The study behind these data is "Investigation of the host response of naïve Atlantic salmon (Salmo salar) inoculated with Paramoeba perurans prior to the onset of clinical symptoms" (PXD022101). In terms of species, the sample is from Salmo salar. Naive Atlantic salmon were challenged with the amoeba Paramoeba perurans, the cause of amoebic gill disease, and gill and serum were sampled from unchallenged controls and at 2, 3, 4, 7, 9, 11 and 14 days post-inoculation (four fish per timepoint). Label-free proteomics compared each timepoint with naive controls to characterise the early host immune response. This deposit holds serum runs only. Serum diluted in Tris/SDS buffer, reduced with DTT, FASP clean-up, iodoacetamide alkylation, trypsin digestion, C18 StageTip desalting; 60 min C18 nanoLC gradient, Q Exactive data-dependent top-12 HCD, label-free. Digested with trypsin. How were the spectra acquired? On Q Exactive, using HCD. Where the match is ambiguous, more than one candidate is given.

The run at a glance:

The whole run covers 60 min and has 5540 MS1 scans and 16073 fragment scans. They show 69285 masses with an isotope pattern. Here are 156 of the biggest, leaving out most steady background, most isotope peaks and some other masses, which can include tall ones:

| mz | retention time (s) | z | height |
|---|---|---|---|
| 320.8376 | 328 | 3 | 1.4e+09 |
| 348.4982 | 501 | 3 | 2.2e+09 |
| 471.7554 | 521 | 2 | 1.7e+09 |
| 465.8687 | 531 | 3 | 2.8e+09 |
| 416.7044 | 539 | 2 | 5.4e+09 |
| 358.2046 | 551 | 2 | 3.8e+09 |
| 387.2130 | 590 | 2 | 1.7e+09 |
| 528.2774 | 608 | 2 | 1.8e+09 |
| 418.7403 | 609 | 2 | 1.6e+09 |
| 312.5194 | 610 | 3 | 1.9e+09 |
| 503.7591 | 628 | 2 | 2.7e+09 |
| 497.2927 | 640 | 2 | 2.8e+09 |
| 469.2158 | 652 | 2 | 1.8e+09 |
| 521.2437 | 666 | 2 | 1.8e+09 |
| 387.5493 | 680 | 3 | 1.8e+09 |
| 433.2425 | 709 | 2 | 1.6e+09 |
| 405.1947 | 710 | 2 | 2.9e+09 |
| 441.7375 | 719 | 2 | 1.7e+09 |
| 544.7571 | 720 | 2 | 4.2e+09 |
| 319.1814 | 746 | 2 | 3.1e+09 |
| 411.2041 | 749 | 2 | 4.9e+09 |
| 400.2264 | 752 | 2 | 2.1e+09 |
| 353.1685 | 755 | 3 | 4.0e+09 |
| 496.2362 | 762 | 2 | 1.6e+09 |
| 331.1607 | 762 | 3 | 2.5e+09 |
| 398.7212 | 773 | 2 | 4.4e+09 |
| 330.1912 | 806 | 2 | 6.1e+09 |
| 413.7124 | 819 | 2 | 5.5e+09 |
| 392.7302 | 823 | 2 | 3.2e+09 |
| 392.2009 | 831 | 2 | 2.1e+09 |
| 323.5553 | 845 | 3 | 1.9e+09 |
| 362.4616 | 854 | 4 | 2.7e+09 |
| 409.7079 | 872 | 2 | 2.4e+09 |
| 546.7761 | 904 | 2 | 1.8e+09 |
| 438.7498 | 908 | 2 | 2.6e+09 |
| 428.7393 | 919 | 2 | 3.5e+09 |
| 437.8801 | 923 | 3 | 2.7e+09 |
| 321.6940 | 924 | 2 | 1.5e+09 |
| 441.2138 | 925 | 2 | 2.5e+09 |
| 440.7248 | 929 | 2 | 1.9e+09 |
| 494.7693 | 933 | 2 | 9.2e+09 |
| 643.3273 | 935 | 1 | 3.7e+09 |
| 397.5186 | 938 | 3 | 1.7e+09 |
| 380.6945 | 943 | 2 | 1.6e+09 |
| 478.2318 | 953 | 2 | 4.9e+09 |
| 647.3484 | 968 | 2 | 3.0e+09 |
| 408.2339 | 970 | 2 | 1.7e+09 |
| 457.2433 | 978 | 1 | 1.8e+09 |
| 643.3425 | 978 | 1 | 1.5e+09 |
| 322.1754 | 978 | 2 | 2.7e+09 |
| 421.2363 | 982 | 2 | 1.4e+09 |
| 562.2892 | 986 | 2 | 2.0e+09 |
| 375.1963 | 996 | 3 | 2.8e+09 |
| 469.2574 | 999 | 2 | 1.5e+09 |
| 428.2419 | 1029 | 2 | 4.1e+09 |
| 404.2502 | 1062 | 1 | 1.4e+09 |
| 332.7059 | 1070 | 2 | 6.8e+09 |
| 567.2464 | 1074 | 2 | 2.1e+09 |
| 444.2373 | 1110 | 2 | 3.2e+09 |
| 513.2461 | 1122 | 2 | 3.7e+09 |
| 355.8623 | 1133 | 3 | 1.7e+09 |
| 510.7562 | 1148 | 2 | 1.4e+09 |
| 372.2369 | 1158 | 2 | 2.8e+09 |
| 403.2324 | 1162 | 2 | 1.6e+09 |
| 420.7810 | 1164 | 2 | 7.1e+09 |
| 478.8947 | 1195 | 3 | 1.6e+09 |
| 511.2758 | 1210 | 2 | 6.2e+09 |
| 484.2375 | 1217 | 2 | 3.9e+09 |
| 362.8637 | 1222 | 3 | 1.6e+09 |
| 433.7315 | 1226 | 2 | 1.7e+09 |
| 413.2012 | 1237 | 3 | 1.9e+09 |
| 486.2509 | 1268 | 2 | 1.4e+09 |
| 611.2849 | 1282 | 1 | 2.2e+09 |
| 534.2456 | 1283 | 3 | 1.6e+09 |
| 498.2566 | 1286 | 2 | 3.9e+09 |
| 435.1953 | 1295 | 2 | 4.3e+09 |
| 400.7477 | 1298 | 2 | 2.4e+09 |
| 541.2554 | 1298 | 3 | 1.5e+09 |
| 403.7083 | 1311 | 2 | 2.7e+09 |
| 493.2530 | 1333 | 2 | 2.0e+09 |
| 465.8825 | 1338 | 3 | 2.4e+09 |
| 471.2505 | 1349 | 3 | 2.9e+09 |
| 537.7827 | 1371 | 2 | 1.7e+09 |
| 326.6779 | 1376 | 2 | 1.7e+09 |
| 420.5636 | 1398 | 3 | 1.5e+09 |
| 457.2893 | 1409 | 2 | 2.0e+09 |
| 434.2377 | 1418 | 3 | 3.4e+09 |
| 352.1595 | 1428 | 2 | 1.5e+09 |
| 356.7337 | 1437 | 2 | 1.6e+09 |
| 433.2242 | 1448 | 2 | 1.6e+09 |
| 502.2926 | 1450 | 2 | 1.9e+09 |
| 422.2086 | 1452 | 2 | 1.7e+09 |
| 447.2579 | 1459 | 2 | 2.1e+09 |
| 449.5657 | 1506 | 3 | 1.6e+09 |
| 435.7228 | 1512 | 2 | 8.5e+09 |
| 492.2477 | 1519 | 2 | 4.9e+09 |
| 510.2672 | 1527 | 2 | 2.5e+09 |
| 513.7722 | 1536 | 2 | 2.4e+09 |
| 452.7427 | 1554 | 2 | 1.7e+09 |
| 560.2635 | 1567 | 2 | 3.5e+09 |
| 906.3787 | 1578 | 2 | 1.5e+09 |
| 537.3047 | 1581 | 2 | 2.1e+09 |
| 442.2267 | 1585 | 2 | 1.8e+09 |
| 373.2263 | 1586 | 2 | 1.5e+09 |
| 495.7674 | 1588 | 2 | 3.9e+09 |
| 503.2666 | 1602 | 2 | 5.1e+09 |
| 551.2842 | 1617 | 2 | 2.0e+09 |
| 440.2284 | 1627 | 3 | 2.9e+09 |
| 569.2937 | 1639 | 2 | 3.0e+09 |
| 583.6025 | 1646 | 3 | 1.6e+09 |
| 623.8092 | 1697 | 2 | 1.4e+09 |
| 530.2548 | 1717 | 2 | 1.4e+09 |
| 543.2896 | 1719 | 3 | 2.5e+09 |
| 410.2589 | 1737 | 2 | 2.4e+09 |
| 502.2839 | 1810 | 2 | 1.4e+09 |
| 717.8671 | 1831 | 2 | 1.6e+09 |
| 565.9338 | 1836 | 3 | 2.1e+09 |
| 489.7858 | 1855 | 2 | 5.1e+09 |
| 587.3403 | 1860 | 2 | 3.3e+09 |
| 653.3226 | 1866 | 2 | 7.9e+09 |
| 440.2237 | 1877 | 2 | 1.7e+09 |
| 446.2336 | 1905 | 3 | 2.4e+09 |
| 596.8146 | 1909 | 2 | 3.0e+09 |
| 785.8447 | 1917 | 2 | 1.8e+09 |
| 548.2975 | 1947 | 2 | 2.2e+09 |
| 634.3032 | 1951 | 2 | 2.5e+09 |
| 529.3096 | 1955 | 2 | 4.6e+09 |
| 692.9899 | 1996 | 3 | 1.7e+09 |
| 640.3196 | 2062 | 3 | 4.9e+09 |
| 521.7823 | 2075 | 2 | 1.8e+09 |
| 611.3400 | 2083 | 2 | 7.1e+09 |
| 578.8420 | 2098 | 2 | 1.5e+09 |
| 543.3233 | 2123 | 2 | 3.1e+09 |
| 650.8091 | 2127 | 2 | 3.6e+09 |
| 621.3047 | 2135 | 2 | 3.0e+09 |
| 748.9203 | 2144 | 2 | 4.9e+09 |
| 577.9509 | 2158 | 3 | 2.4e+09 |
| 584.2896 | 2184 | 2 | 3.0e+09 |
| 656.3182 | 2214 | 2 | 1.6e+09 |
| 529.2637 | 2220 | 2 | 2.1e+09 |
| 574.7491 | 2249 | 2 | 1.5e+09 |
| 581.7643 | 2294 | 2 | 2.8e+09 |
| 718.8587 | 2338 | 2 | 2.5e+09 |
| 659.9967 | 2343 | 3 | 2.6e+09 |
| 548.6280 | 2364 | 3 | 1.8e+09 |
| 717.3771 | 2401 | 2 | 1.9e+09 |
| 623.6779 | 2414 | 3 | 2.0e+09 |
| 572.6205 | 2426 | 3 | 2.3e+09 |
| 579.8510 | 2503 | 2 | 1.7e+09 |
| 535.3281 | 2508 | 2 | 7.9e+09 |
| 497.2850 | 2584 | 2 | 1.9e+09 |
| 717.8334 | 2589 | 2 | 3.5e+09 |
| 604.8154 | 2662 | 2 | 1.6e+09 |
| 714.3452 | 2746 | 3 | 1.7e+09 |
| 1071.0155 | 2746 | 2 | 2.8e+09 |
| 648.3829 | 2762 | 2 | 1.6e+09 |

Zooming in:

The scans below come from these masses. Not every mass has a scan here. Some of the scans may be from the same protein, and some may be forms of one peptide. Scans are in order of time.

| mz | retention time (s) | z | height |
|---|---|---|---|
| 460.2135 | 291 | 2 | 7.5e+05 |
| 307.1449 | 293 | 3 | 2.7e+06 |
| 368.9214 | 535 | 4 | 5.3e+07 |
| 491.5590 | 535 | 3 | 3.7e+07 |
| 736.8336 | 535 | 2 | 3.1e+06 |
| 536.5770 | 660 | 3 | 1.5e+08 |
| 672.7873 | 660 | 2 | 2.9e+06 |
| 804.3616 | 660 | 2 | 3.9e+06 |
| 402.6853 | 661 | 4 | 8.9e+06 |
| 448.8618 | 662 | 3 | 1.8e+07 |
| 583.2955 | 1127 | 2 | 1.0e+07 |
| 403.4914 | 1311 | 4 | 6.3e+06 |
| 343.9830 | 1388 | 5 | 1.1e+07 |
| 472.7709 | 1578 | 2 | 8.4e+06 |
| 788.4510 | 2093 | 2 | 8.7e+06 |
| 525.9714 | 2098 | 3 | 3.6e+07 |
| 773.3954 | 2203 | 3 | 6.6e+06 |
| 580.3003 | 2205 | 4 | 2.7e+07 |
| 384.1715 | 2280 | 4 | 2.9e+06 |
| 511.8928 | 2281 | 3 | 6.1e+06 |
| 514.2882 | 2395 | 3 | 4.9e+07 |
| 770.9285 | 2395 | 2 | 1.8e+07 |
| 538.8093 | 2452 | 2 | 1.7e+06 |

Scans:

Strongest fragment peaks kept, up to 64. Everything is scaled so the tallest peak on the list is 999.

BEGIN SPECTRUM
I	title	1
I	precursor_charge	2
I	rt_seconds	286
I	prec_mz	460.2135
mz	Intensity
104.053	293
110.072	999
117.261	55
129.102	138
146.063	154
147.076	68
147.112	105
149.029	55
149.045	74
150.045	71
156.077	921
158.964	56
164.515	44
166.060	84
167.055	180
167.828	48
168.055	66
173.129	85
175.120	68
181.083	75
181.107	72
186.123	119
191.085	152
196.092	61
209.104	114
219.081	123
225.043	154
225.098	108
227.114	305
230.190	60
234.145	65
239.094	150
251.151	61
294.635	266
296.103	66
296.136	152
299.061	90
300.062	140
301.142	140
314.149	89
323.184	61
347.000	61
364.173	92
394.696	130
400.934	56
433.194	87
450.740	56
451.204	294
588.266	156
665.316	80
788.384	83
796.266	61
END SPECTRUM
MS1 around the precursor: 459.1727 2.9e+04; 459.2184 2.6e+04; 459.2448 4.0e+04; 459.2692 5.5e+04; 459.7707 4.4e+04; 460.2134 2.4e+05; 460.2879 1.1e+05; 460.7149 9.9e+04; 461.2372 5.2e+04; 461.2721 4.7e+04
Peptide: MSLHSHAH
Posterior probability: 0.99
From: Ependymin-2 (epd2, P28772)
Fragment ions: {"104.05": "imm(M)", "110.07": "imm(H)", "156.08": "y1", "191.09": "a2", "209.10": "y2-H2O", "219.08": "b2", "225.10": "internal HS", "227.11": "y2", "251.15": "internal LH", "294.64": "y5^2+", "296.14": "internal SHA", "314.15": "b3-H2O", "364.17": "y3", "394.70": "y7^2+", "433.19": "y4-H2O", "451.20": "y4", "588.27": "y5", "788.38": "y7"}

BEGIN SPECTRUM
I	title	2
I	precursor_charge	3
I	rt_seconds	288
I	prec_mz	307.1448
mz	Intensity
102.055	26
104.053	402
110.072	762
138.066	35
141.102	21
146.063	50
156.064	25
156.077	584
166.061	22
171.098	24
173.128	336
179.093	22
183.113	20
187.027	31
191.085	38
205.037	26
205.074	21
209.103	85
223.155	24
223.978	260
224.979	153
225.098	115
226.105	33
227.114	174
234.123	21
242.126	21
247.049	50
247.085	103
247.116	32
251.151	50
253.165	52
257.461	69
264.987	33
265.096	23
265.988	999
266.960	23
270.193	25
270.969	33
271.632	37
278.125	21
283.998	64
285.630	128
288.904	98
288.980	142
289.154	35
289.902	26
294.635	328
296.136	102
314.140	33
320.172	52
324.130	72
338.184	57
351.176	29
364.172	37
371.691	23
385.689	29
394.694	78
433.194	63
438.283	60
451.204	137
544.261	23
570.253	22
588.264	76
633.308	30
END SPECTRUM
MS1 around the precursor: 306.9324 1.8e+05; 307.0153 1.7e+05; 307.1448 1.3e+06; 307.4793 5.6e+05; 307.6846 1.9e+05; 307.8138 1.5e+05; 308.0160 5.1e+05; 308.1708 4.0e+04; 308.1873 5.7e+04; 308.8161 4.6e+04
The same neutral mass as scan 1, in a different charge state and at about the same time. The peaks in common include scan 1's y1, y2, y3, y4, y5, y5^2+ and y7^2+.
Peptide: MSLHSHAH
Posterior probability: 0.99
From: Ependymin-2 (epd2, P28772)
Fragment ions: {"104.05": "imm(M)", "110.07": "imm(H)", "138.07": "y1-H2O", "156.08": "y1", "191.09": "a2", "209.10": "y2-H2O", "223.16": "internal LH-CO", "225.10": "internal HS", "226.11": "y4^2+", "227.11": "y2", "251.15": "internal LH", "278.13": "internal SHA-H2O", "285.63": "y5-H2O^2+", "294.64": "y5^2+", "296.14": "internal SHA", "320.17": "internal SLH-H2O", "338.18": "internal SLH", "351.18": "y6^2+", "364.17": "y3", "385.69": "y7-H2O^2+", "394.69": "y7^2+", "433.19": "y4-H2O", "451.20": "y4", "570.25": "y5-H2O", "588.26": "y5"}

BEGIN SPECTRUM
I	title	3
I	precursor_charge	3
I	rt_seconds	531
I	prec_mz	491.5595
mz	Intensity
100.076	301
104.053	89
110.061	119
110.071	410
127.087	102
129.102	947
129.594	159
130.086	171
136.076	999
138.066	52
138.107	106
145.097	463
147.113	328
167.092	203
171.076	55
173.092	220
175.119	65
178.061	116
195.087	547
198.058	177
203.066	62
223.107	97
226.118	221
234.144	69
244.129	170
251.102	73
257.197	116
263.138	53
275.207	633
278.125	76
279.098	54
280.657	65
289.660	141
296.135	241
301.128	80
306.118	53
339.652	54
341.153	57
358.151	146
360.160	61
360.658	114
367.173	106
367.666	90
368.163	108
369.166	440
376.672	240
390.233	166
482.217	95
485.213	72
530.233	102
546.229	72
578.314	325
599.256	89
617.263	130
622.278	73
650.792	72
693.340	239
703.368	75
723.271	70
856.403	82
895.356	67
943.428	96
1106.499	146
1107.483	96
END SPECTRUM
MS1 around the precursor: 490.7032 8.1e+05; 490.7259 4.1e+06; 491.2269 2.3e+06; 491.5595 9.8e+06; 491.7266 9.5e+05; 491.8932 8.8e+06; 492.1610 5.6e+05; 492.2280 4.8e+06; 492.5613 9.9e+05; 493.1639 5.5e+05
Peptide: ATGHYSYDSTDKK
Posterior probability: 0.99
From: Ependymin-2 (epd2, P28772)
Fragment ions: {"110.07": "imm(H)", "129.10": "y1-H2O", "129.59": "y2-NH3^2+", "130.09": "y1-NH3", "136.08": "imm(Y)", "138.11": "y2^2+", "145.10": "a2", "147.11": "y1", "167.09": "internal GH-CO", "173.09": "b2", "195.09": "internal GH", "203.07": "internal DS", "223.11": "internal YS-CO", "244.13": "internal DK", "251.10": "internal YS", "257.20": "y2-H2O", "275.21": "y2", "278.13": "internal TGH-H2O", "279.10": "internal YD", "280.66": "y5-H2O^2+", "289.66": "y5^2+", "296.14": "internal TGH", "301.13": "internal HY", "358.15": "internal GHY", "367.17": "b4", "390.23": "y3", "530.23": "b5", "578.31": "y5", "599.26": "b6-H2O", "617.26": "b6", "622.28": "y10^2+", "650.79": "y11^2+", "693.34": "y6", "856.40": "y7", "895.36": "b8", "943.43": "y8", "1106.50": "y9"}

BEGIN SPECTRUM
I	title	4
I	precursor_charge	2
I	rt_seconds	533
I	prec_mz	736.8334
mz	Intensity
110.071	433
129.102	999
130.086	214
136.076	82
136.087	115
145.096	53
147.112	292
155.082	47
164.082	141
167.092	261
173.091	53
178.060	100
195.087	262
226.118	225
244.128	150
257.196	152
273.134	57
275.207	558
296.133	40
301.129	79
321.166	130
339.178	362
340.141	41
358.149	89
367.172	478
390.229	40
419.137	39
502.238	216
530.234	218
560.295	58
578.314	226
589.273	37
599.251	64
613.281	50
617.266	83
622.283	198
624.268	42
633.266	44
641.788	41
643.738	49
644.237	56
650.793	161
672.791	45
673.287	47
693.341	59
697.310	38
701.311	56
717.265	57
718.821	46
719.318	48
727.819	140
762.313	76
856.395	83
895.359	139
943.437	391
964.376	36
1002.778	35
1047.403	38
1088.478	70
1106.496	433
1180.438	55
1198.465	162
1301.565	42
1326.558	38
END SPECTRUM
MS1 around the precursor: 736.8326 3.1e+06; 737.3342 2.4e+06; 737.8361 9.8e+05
The same neutral mass as scan 3, in a different charge state and at about the same time. The peaks in common include that scan's y3, y5, y6, y7, y8, y9, y10^2+ and y11^2+.
Peptide: ATGHYSYDSTDKK
Posterior probability: 0.99
From: Ependymin-2 (epd2, P28772)
Fragment ions: {"110.07": "imm(H)", "129.10": "y1-H2O", "130.09": "y1-NH3", "136.08": "imm(Y)", "145.10": "a2", "147.11": "y1", "155.08": "b2-H2O", "167.09": "internal GH-CO", "173.09": "b2", "195.09": "internal GH", "244.13": "internal DK", "257.20": "y2-H2O", "273.13": "internal HY-CO", "275.21": "y2", "296.13": "internal TGH", "301.13": "internal HY", "339.18": "a4", "358.15": "internal GHY", "367.17": "b4", "390.23": "y3", "419.14": "internal DSTD", "502.24": "a5", "530.23": "b5", "578.31": "y5", "589.27": "a6", "599.25": "b6-H2O", "613.28": "y10-H2O^2+", "617.27": "b6", "622.28": "y10^2+", "641.79": "y11-H2O^2+", "650.79": "y11^2+", "693.34": "y6", "701.31": "y12^2+", "762.31": "b7-H2O", "856.40": "y7", "895.36": "b8", "943.44": "y8", "964.38": "b9-H2O", "1088.48": "y9-H2O", "1106.50": "y9", "1198.47": "b11", "1326.56": "b12"}

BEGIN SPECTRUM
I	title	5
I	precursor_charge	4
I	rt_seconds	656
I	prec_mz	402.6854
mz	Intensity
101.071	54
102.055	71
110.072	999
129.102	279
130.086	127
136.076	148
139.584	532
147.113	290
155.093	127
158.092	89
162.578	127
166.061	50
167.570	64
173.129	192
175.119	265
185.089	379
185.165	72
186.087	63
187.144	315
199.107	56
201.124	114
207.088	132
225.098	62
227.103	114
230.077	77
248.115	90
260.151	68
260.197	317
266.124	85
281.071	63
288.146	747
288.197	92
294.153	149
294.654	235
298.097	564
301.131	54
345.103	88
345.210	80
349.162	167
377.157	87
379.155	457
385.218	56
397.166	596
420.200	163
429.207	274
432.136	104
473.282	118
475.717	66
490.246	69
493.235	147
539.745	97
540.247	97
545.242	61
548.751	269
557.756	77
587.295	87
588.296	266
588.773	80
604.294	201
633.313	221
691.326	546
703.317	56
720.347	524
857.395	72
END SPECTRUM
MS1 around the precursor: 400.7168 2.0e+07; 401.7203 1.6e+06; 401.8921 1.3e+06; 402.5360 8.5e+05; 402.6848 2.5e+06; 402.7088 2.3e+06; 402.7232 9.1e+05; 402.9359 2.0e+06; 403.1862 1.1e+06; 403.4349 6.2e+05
Peptide: HC[Carbamidomethyl]VPEGAHSC[Carbamidomethyl]GQIR
Posterior probability: 0.99
From: Vitamin K-dependent protein C (proc, A0A1S3LUK3)
Fragment ions: {"101.07": "imm(Q)", "102.06": "imm(E)", "110.07": "imm(H)", "158.09": "y1-NH3", "175.12": "y1", "186.09": "internal GQ", "199.11": "internal PE-CO", "207.09": "internal HS-H2O", "225.10": "internal HS", "227.10": "internal PE", "266.12": "internal GAH", "288.20": "y2", "298.10": "b2", "379.16": "b10^3+", "397.17": "b3", "420.20": "y7-H2O^2+", "429.21": "y7^2+", "473.28": "y4", "493.24": "y9^2+", "548.75": "y10-H2O^2+", "557.76": "y10^2+", "633.31": "y5", "703.32": "y6-NH3", "720.35": "y6", "857.40": "y7"}

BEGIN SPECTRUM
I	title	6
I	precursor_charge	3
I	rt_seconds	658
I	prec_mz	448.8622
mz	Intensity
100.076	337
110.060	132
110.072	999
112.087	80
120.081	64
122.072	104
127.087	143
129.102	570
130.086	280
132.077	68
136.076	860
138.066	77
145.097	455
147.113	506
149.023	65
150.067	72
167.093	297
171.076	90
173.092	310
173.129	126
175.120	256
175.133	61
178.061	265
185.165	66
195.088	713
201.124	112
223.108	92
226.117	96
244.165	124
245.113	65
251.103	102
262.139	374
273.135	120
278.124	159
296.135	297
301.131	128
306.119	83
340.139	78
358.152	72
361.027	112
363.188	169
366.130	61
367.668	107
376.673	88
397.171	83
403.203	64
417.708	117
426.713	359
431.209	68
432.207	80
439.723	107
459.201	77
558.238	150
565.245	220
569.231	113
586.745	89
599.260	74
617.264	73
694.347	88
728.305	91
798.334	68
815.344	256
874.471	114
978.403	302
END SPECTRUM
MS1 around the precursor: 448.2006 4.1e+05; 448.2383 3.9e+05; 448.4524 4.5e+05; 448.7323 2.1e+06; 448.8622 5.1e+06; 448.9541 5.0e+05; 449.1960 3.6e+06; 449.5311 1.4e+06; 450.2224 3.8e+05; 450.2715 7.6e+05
Relative to scan 4, the neutral mass is about 128.09 Da lighter. Shared peaks include scan 4's b2, b6 and y1. Moved by the same mass: scan 4's y3 to 262.14 (y2 here), y6 to 565.25 (y5 here), y7 to 728.31 (y6 here), y8 to 815.34 (y7 here), y9 to 978.40 (y8 here).
Peptide: ATGHYSYDSTDK
Posterior probability: 0.99
From: Ependymin-2 (epd2, P28772)
Fragment ions: {"110.07": "imm(H)", "129.10": "y1-H2O", "130.09": "y1-NH3", "136.08": "imm(Y)", "145.10": "a2", "147.11": "y1", "167.09": "internal GH-CO", "173.09": "b2", "195.09": "internal GH", "223.11": "internal YS-CO", "245.11": "y2-NH3", "251.10": "internal YS", "262.14": "y2", "273.14": "internal HY-CO", "278.12": "internal TGH-H2O", "296.14": "internal TGH", "301.13": "internal HY", "358.15": "internal GHY", "363.19": "y3", "366.13": "internal SYD", "432.21": "y4-H2O", "459.20": "internal TGHY", "558.24": "y9^2+", "565.25": "y5", "586.75": "y10^2+", "599.26": "b6-H2O", "617.26": "b6", "728.31": "y6", "815.34": "y7", "978.40": "y8"}

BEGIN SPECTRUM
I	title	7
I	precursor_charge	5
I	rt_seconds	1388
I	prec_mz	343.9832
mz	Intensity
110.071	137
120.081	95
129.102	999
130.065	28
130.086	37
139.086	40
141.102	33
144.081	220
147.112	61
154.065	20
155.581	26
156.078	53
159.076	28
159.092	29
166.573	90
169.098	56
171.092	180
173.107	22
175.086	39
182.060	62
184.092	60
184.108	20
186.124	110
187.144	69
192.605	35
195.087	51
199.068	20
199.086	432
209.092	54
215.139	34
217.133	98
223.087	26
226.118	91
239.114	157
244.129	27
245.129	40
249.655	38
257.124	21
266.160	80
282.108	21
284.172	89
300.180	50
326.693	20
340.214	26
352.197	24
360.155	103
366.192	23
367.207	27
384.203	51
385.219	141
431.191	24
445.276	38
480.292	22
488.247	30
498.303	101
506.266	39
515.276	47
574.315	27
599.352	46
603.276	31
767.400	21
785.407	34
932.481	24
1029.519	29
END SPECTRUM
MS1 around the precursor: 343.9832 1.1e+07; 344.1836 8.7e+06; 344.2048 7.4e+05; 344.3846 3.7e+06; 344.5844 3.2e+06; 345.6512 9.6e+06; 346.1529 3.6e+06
Peptide: unassigned

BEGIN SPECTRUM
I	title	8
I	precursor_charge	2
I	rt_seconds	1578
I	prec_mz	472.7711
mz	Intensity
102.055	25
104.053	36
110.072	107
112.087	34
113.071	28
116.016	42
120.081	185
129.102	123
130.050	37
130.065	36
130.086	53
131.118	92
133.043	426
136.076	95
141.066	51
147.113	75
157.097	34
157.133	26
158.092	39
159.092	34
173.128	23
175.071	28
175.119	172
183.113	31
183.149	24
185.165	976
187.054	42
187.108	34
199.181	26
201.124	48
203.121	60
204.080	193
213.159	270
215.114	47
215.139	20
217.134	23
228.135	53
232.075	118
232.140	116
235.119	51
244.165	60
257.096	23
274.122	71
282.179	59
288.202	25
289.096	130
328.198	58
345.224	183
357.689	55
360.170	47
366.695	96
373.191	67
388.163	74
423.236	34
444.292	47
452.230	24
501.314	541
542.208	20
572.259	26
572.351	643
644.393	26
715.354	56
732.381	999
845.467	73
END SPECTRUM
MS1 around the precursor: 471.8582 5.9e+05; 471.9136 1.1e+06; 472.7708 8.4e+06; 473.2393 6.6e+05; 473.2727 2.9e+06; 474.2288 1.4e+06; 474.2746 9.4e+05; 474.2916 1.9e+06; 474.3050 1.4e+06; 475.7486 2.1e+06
Peptide: VLC[Carbamidomethyl]AGVLGR
Posterior probability: 0.99
From: Vitamin K-dependent protein C (proc, A0A1S3LUK3)
Fragment ions: {"112.09": "imm(R-NH3)", "129.10": "internal GV-CO", "133.04": "imm(C(cam))", "157.10": "internal GV", "158.09": "y1-NH3", "175.12": "y1", "185.17": "a2", "204.08": "internal C[Carbamidomethyl]A-CO", "213.16": "b2", "215.11": "y2-NH3", "228.14": "internal AGV", "232.08": "internal C[Carbamidomethyl]A", "232.14": "y2", "274.12": "internal LC[Carbamidomethyl]", "289.10": "internal C[Carbamidomethyl]AG", "328.20": "y3-NH3", "345.22": "y3", "366.70": "y7^2+", "373.19": "b3", "388.16": "internal C[Carbamidomethyl]AGV", "423.24": "y8^2+", "444.29": "y4", "501.31": "y5", "572.35": "y6", "715.35": "y7-NH3", "732.38": "y7", "845.47": "y8"}

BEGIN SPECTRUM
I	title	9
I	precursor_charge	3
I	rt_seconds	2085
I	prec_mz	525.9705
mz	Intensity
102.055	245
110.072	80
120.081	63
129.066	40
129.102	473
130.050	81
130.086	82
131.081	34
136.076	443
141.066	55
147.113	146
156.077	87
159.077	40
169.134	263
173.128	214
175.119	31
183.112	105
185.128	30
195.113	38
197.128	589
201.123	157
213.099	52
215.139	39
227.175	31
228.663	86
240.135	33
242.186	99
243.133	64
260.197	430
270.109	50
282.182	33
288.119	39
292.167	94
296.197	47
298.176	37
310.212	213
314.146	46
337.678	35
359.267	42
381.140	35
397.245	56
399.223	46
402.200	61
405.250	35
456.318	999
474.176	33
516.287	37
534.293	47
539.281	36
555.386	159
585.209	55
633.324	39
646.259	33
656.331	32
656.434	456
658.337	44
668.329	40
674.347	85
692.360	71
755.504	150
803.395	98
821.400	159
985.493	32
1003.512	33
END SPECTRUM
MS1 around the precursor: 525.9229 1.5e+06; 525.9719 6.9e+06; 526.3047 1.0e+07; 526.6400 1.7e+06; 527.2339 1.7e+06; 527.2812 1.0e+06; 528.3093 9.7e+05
Peptide: YKLEGTEVTVPVIK
Posterior probability: 0.99
From: Vitamin K-dependent protein C (proc, A0A1S3LUK3)
Fragment ions: {"102.06": "imm(E)", "129.10": "y1-H2O", "130.09": "y1-NH3", "131.08": "internal GT-CO", "136.08": "imm(Y)", "141.07": "internal GT-H2O", "147.11": "y1", "159.08": "internal GT", "169.13": "internal VP-CO", "173.13": "internal VT-CO", "183.11": "internal VT-H2O", "197.13": "internal VP", "201.12": "internal VT", "215.14": "internal LE-CO", "228.66": "y4^2+", "242.19": "y2-H2O", "243.13": "internal LE", "260.20": "y2", "270.11": "internal EGT-H2O", "288.12": "internal EGT", "292.17": "b2", "296.20": "internal VPV", "298.18": "internal TVP", "310.21": "internal PVI", "337.68": "b6-H2O^2+", "359.27": "y3", "397.25": "internal VTVP", "402.20": "b7-H2O^2+", "405.25": "b3", "456.32": "y4", "516.29": "b4-H2O", "534.29": "b4", "555.39": "y5", "656.43": "y6", "674.35": "b6-H2O", "692.36": "b6", "755.50": "y7", "803.40": "b7-H2O", "821.40": "b7", "1003.51": "b9-H2O"}

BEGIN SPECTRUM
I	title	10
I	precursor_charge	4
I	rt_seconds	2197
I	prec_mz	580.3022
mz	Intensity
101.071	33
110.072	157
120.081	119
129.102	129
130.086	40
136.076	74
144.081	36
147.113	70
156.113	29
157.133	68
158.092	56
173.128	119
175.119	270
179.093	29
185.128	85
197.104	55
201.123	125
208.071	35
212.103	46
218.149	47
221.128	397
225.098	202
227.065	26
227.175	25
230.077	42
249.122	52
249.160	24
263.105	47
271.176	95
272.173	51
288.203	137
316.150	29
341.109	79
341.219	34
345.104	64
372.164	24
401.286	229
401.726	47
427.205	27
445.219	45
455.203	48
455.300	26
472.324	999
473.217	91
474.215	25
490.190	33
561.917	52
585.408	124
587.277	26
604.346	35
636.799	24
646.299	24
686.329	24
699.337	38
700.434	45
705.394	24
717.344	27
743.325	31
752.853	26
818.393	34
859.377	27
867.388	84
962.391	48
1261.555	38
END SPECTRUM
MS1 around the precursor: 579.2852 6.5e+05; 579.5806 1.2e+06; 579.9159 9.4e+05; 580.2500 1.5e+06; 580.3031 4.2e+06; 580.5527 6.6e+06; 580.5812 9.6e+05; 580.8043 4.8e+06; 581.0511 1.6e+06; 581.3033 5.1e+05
Peptide: TFSHPNYDKVTVDNDIALLR
Posterior probability: 0.99
From: Vitamin K-dependent protein C (proc, A0A1S3LUK3)
Fragment ions: {"110.07": "imm(H)", "120.08": "imm(F)", "136.08": "imm(Y)", "157.13": "internal IA-CO", "158.09": "y1-NH3", "173.13": "internal VT-CO", "175.12": "y1", "185.13": "internal IA", "197.10": "internal SH-CO", "201.12": "internal VT", "212.10": "internal PN", "221.13": "a2", "225.10": "internal SH", "227.18": "internal LL", "230.08": "internal DN", "249.12": "b2", "271.18": "y2-NH3", "288.20": "y2", "316.15": "internal TVD", "345.10": "internal DND", "372.16": "internal FSH", "401.29": "y3", "445.22": "a4", "455.20": "b4-H2O", "455.30": "y4-NH3", "472.32": "y4", "473.22": "b4", "490.19": "internal PNYD", "585.41": "y5", "636.80": "b11-H2O^2+", "700.43": "y6", "752.85": "b13^2+", "867.39": "b15^2+", "962.39": "b8"}

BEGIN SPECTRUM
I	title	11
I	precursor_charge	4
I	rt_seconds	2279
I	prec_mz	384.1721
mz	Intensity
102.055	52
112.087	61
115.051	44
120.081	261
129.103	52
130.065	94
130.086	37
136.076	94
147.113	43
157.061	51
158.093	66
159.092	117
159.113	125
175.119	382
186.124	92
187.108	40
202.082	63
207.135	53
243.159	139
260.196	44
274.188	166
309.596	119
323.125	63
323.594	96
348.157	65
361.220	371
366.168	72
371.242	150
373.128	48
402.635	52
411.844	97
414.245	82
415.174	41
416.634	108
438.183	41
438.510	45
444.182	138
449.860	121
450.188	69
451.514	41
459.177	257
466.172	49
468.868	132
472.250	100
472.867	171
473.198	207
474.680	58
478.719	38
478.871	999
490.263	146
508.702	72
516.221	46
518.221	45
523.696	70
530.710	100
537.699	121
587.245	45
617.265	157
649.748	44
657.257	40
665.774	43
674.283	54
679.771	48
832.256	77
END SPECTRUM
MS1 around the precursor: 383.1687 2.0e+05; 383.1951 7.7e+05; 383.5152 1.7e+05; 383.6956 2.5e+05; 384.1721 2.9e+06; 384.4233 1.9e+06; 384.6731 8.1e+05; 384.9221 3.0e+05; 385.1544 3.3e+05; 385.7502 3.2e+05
Peptide: VSNYNEWIESVR with a calcium ion in place of two protons (+37.947 Da) (unlocalised)
Posterior probability: 0.90
From: Vitamin K-dependent protein C (proc, A0A1S3LUK3)
Fragment ions: {"102.06": "imm(E)", "112.09": "imm(R-NH3)", "136.08": "imm(Y)", "158.09": "y1-NH3", "159.09": "imm(W)", "159.11": "a2", "175.12": "y1", "187.11": "b2", "274.19": "y2", "361.22": "y3", "472.25": "y4-H2O", "490.26": "y4", "617.27": "y9^2+", "665.77": "y10-NH3^2+", "674.28": "y10^2+"}

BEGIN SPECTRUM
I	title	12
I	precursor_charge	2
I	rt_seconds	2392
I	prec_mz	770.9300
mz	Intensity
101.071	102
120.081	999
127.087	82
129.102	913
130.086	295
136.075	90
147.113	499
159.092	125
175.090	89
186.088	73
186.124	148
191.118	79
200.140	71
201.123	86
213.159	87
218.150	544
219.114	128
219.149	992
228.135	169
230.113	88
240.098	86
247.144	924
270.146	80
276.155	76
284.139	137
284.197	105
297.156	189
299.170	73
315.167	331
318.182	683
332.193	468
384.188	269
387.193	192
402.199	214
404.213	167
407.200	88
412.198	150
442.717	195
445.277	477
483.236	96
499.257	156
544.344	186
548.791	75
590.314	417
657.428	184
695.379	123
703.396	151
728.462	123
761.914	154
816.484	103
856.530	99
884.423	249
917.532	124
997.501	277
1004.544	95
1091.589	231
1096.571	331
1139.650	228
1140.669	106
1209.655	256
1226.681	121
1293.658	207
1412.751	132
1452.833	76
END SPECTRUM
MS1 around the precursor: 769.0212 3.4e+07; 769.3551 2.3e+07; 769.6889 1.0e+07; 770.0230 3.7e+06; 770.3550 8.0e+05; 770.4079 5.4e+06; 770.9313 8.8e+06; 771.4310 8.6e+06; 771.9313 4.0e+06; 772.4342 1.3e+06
Peptide: KGESPWQALVLNAK
Posterior probability: 0.99
From: Vitamin K-dependent protein C (proc, A0A1S3LUK3)
Fragment ions: {"101.07": "imm(Q)", "129.10": "y1-H2O", "130.09": "y1-NH3", "147.11": "y1", "159.09": "imm(W)", "186.09": "internal NA", "186.12": "b2", "200.14": "y2-H2O", "201.12": "y2-NH3", "213.16": "internal LV", "218.15": "y2", "228.14": "internal LN", "284.14": "internal PW", "284.20": "internal ALV", "297.16": "b3-H2O", "299.17": "internal LNA", "315.17": "b3", "332.19": "y3", "384.19": "b4-H2O", "402.20": "b4", "407.20": "b7^2+", "412.20": "internal PWQ", "442.72": "b8^2+", "445.28": "y4", "483.24": "internal PWQA", "499.26": "b5", "544.34": "y5", "548.79": "b10^2+", "657.43": "y6", "728.46": "y7", "761.91": "precursor-H2O^2+", "856.53": "y8", "884.42": "b8", "997.50": "b9", "1096.57": "b10", "1139.65": "y10", "1209.66": "b11", "1226.68": "y11", "1412.75": "y13"}
Probable co-eluting peptide: VFAMSSTLISVQEK [z=2] - b2 247.14, y2 276.16, b3 318.18, y3 404.21, y5 590.31, y6 703.40, y7 816.48, y8 917.53, y10 1091.59

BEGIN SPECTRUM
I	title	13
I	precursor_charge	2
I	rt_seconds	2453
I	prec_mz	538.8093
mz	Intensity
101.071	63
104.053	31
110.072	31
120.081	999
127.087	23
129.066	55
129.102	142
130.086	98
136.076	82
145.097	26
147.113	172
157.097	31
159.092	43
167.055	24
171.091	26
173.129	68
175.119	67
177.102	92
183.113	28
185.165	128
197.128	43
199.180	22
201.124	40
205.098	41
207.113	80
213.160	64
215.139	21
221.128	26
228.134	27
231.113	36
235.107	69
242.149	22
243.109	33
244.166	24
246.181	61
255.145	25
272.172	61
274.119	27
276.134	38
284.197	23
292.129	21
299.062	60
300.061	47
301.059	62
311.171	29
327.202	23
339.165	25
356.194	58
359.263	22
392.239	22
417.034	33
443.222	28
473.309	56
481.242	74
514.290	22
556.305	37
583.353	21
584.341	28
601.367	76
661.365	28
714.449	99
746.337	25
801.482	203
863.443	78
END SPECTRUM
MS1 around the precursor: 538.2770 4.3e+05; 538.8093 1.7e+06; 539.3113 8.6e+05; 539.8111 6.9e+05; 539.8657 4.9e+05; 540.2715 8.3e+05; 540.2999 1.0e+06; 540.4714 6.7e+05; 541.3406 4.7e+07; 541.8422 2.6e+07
Peptide: AGFSLQNLVK
Posterior probability: 0.99
From: Thrombomodulin (LOC106611383, A0A1S3SRP8)
Fragment ions: {"101.07": "a2", "120.08": "imm(F)", "129.07": "b2", "129.10": "y1-H2O", "130.09": "y1-NH3", "147.11": "y1", "173.13": "internal SL-CO", "177.10": "internal GF-CO", "183.11": "internal SL-H2O", "185.17": "internal LV-CO", "201.12": "internal SL", "205.10": "internal GF", "207.11": "internal FS-CO", "213.16": "internal LV", "228.13": "internal NL", "235.11": "internal FS", "242.15": "internal LQ", "243.11": "internal QN", "246.18": "y2", "274.12": "internal GFS-H2O", "276.13": "b3", "292.13": "internal GFS", "327.20": "internal NLV", "356.19": "internal LQN", "359.26": "y3", "392.24": "y7-H2O^2+", "443.22": "internal SLQN", "473.31": "y4", "584.34": "y5-NH3", "601.37": "y5", "714.45": "y6", "801.48": "y7"}

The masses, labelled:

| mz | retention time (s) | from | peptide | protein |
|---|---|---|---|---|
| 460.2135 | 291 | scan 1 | MSLHSHAH | epd2 |
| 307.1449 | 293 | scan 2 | MSLHSHAH | epd2 |
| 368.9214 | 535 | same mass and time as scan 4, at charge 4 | ATGHYSYDSTDKK | epd2 |
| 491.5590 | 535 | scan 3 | ATGHYSYDSTDKK | epd2 |
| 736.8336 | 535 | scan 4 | ATGHYSYDSTDKK | epd2 |
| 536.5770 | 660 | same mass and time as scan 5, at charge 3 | HC[Carbamidomethyl]VPEGAHSC[Carbamidomethyl]GQIR | proc |
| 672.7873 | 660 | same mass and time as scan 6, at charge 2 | ATGHYSYDSTDK | epd2 |
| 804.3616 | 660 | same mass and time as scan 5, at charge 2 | HC[Carbamidomethyl]VPEGAHSC[Carbamidomethyl]GQIR | proc |
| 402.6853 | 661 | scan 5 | HC[Carbamidomethyl]VPEGAHSC[Carbamidomethyl]GQIR | proc |
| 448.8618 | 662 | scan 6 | ATGHYSYDSTDK | epd2 |
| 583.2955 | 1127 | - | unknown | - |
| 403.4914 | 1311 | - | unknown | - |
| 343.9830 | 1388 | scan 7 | unknown | - |
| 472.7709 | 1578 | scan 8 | VLC[Carbamidomethyl]AGVLGR | proc |
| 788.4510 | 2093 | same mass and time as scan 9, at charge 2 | YKLEGTEVTVPVIK | proc |
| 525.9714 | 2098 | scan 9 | YKLEGTEVTVPVIK | proc |
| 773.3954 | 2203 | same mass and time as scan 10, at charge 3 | TFSHPNYDKVTVDNDIALLR | proc |
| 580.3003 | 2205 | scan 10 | TFSHPNYDKVTVDNDIALLR | proc |
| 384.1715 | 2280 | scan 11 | VSNYNEWIESVR, carrying a calcium ion in place of two protons (+37.947 Da) at an undetermined site | proc |
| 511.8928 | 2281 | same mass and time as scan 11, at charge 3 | VSNYNEWIESVR, carrying a calcium ion in place of two protons (+37.947 Da) at an undetermined site | proc |
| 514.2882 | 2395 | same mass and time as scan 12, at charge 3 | KGESPWQALVLNAK | proc |
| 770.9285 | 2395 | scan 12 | KGESPWQALVLNAK | proc |
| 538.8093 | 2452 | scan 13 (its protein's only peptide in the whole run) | AGFSLQNLVK | Thrombomodulin (A0A1S3SRP8) (rests on one peptide) |

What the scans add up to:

- Scans 1, 2, 3, 4 and 6: 3 peptides of Ependymin-2 (epd2, P28772). These scans cover residues 50-62 and 103-110 of its 221 residues.
- Scans 5, 8, 9, 10, 11 and 12: 6 peptides of Vitamin K-dependent protein C (proc, A0A1S3LUK3). These scans cover residues 164-177, 202-215, 253-286, 363-371 and 416-427 of its 429 residues.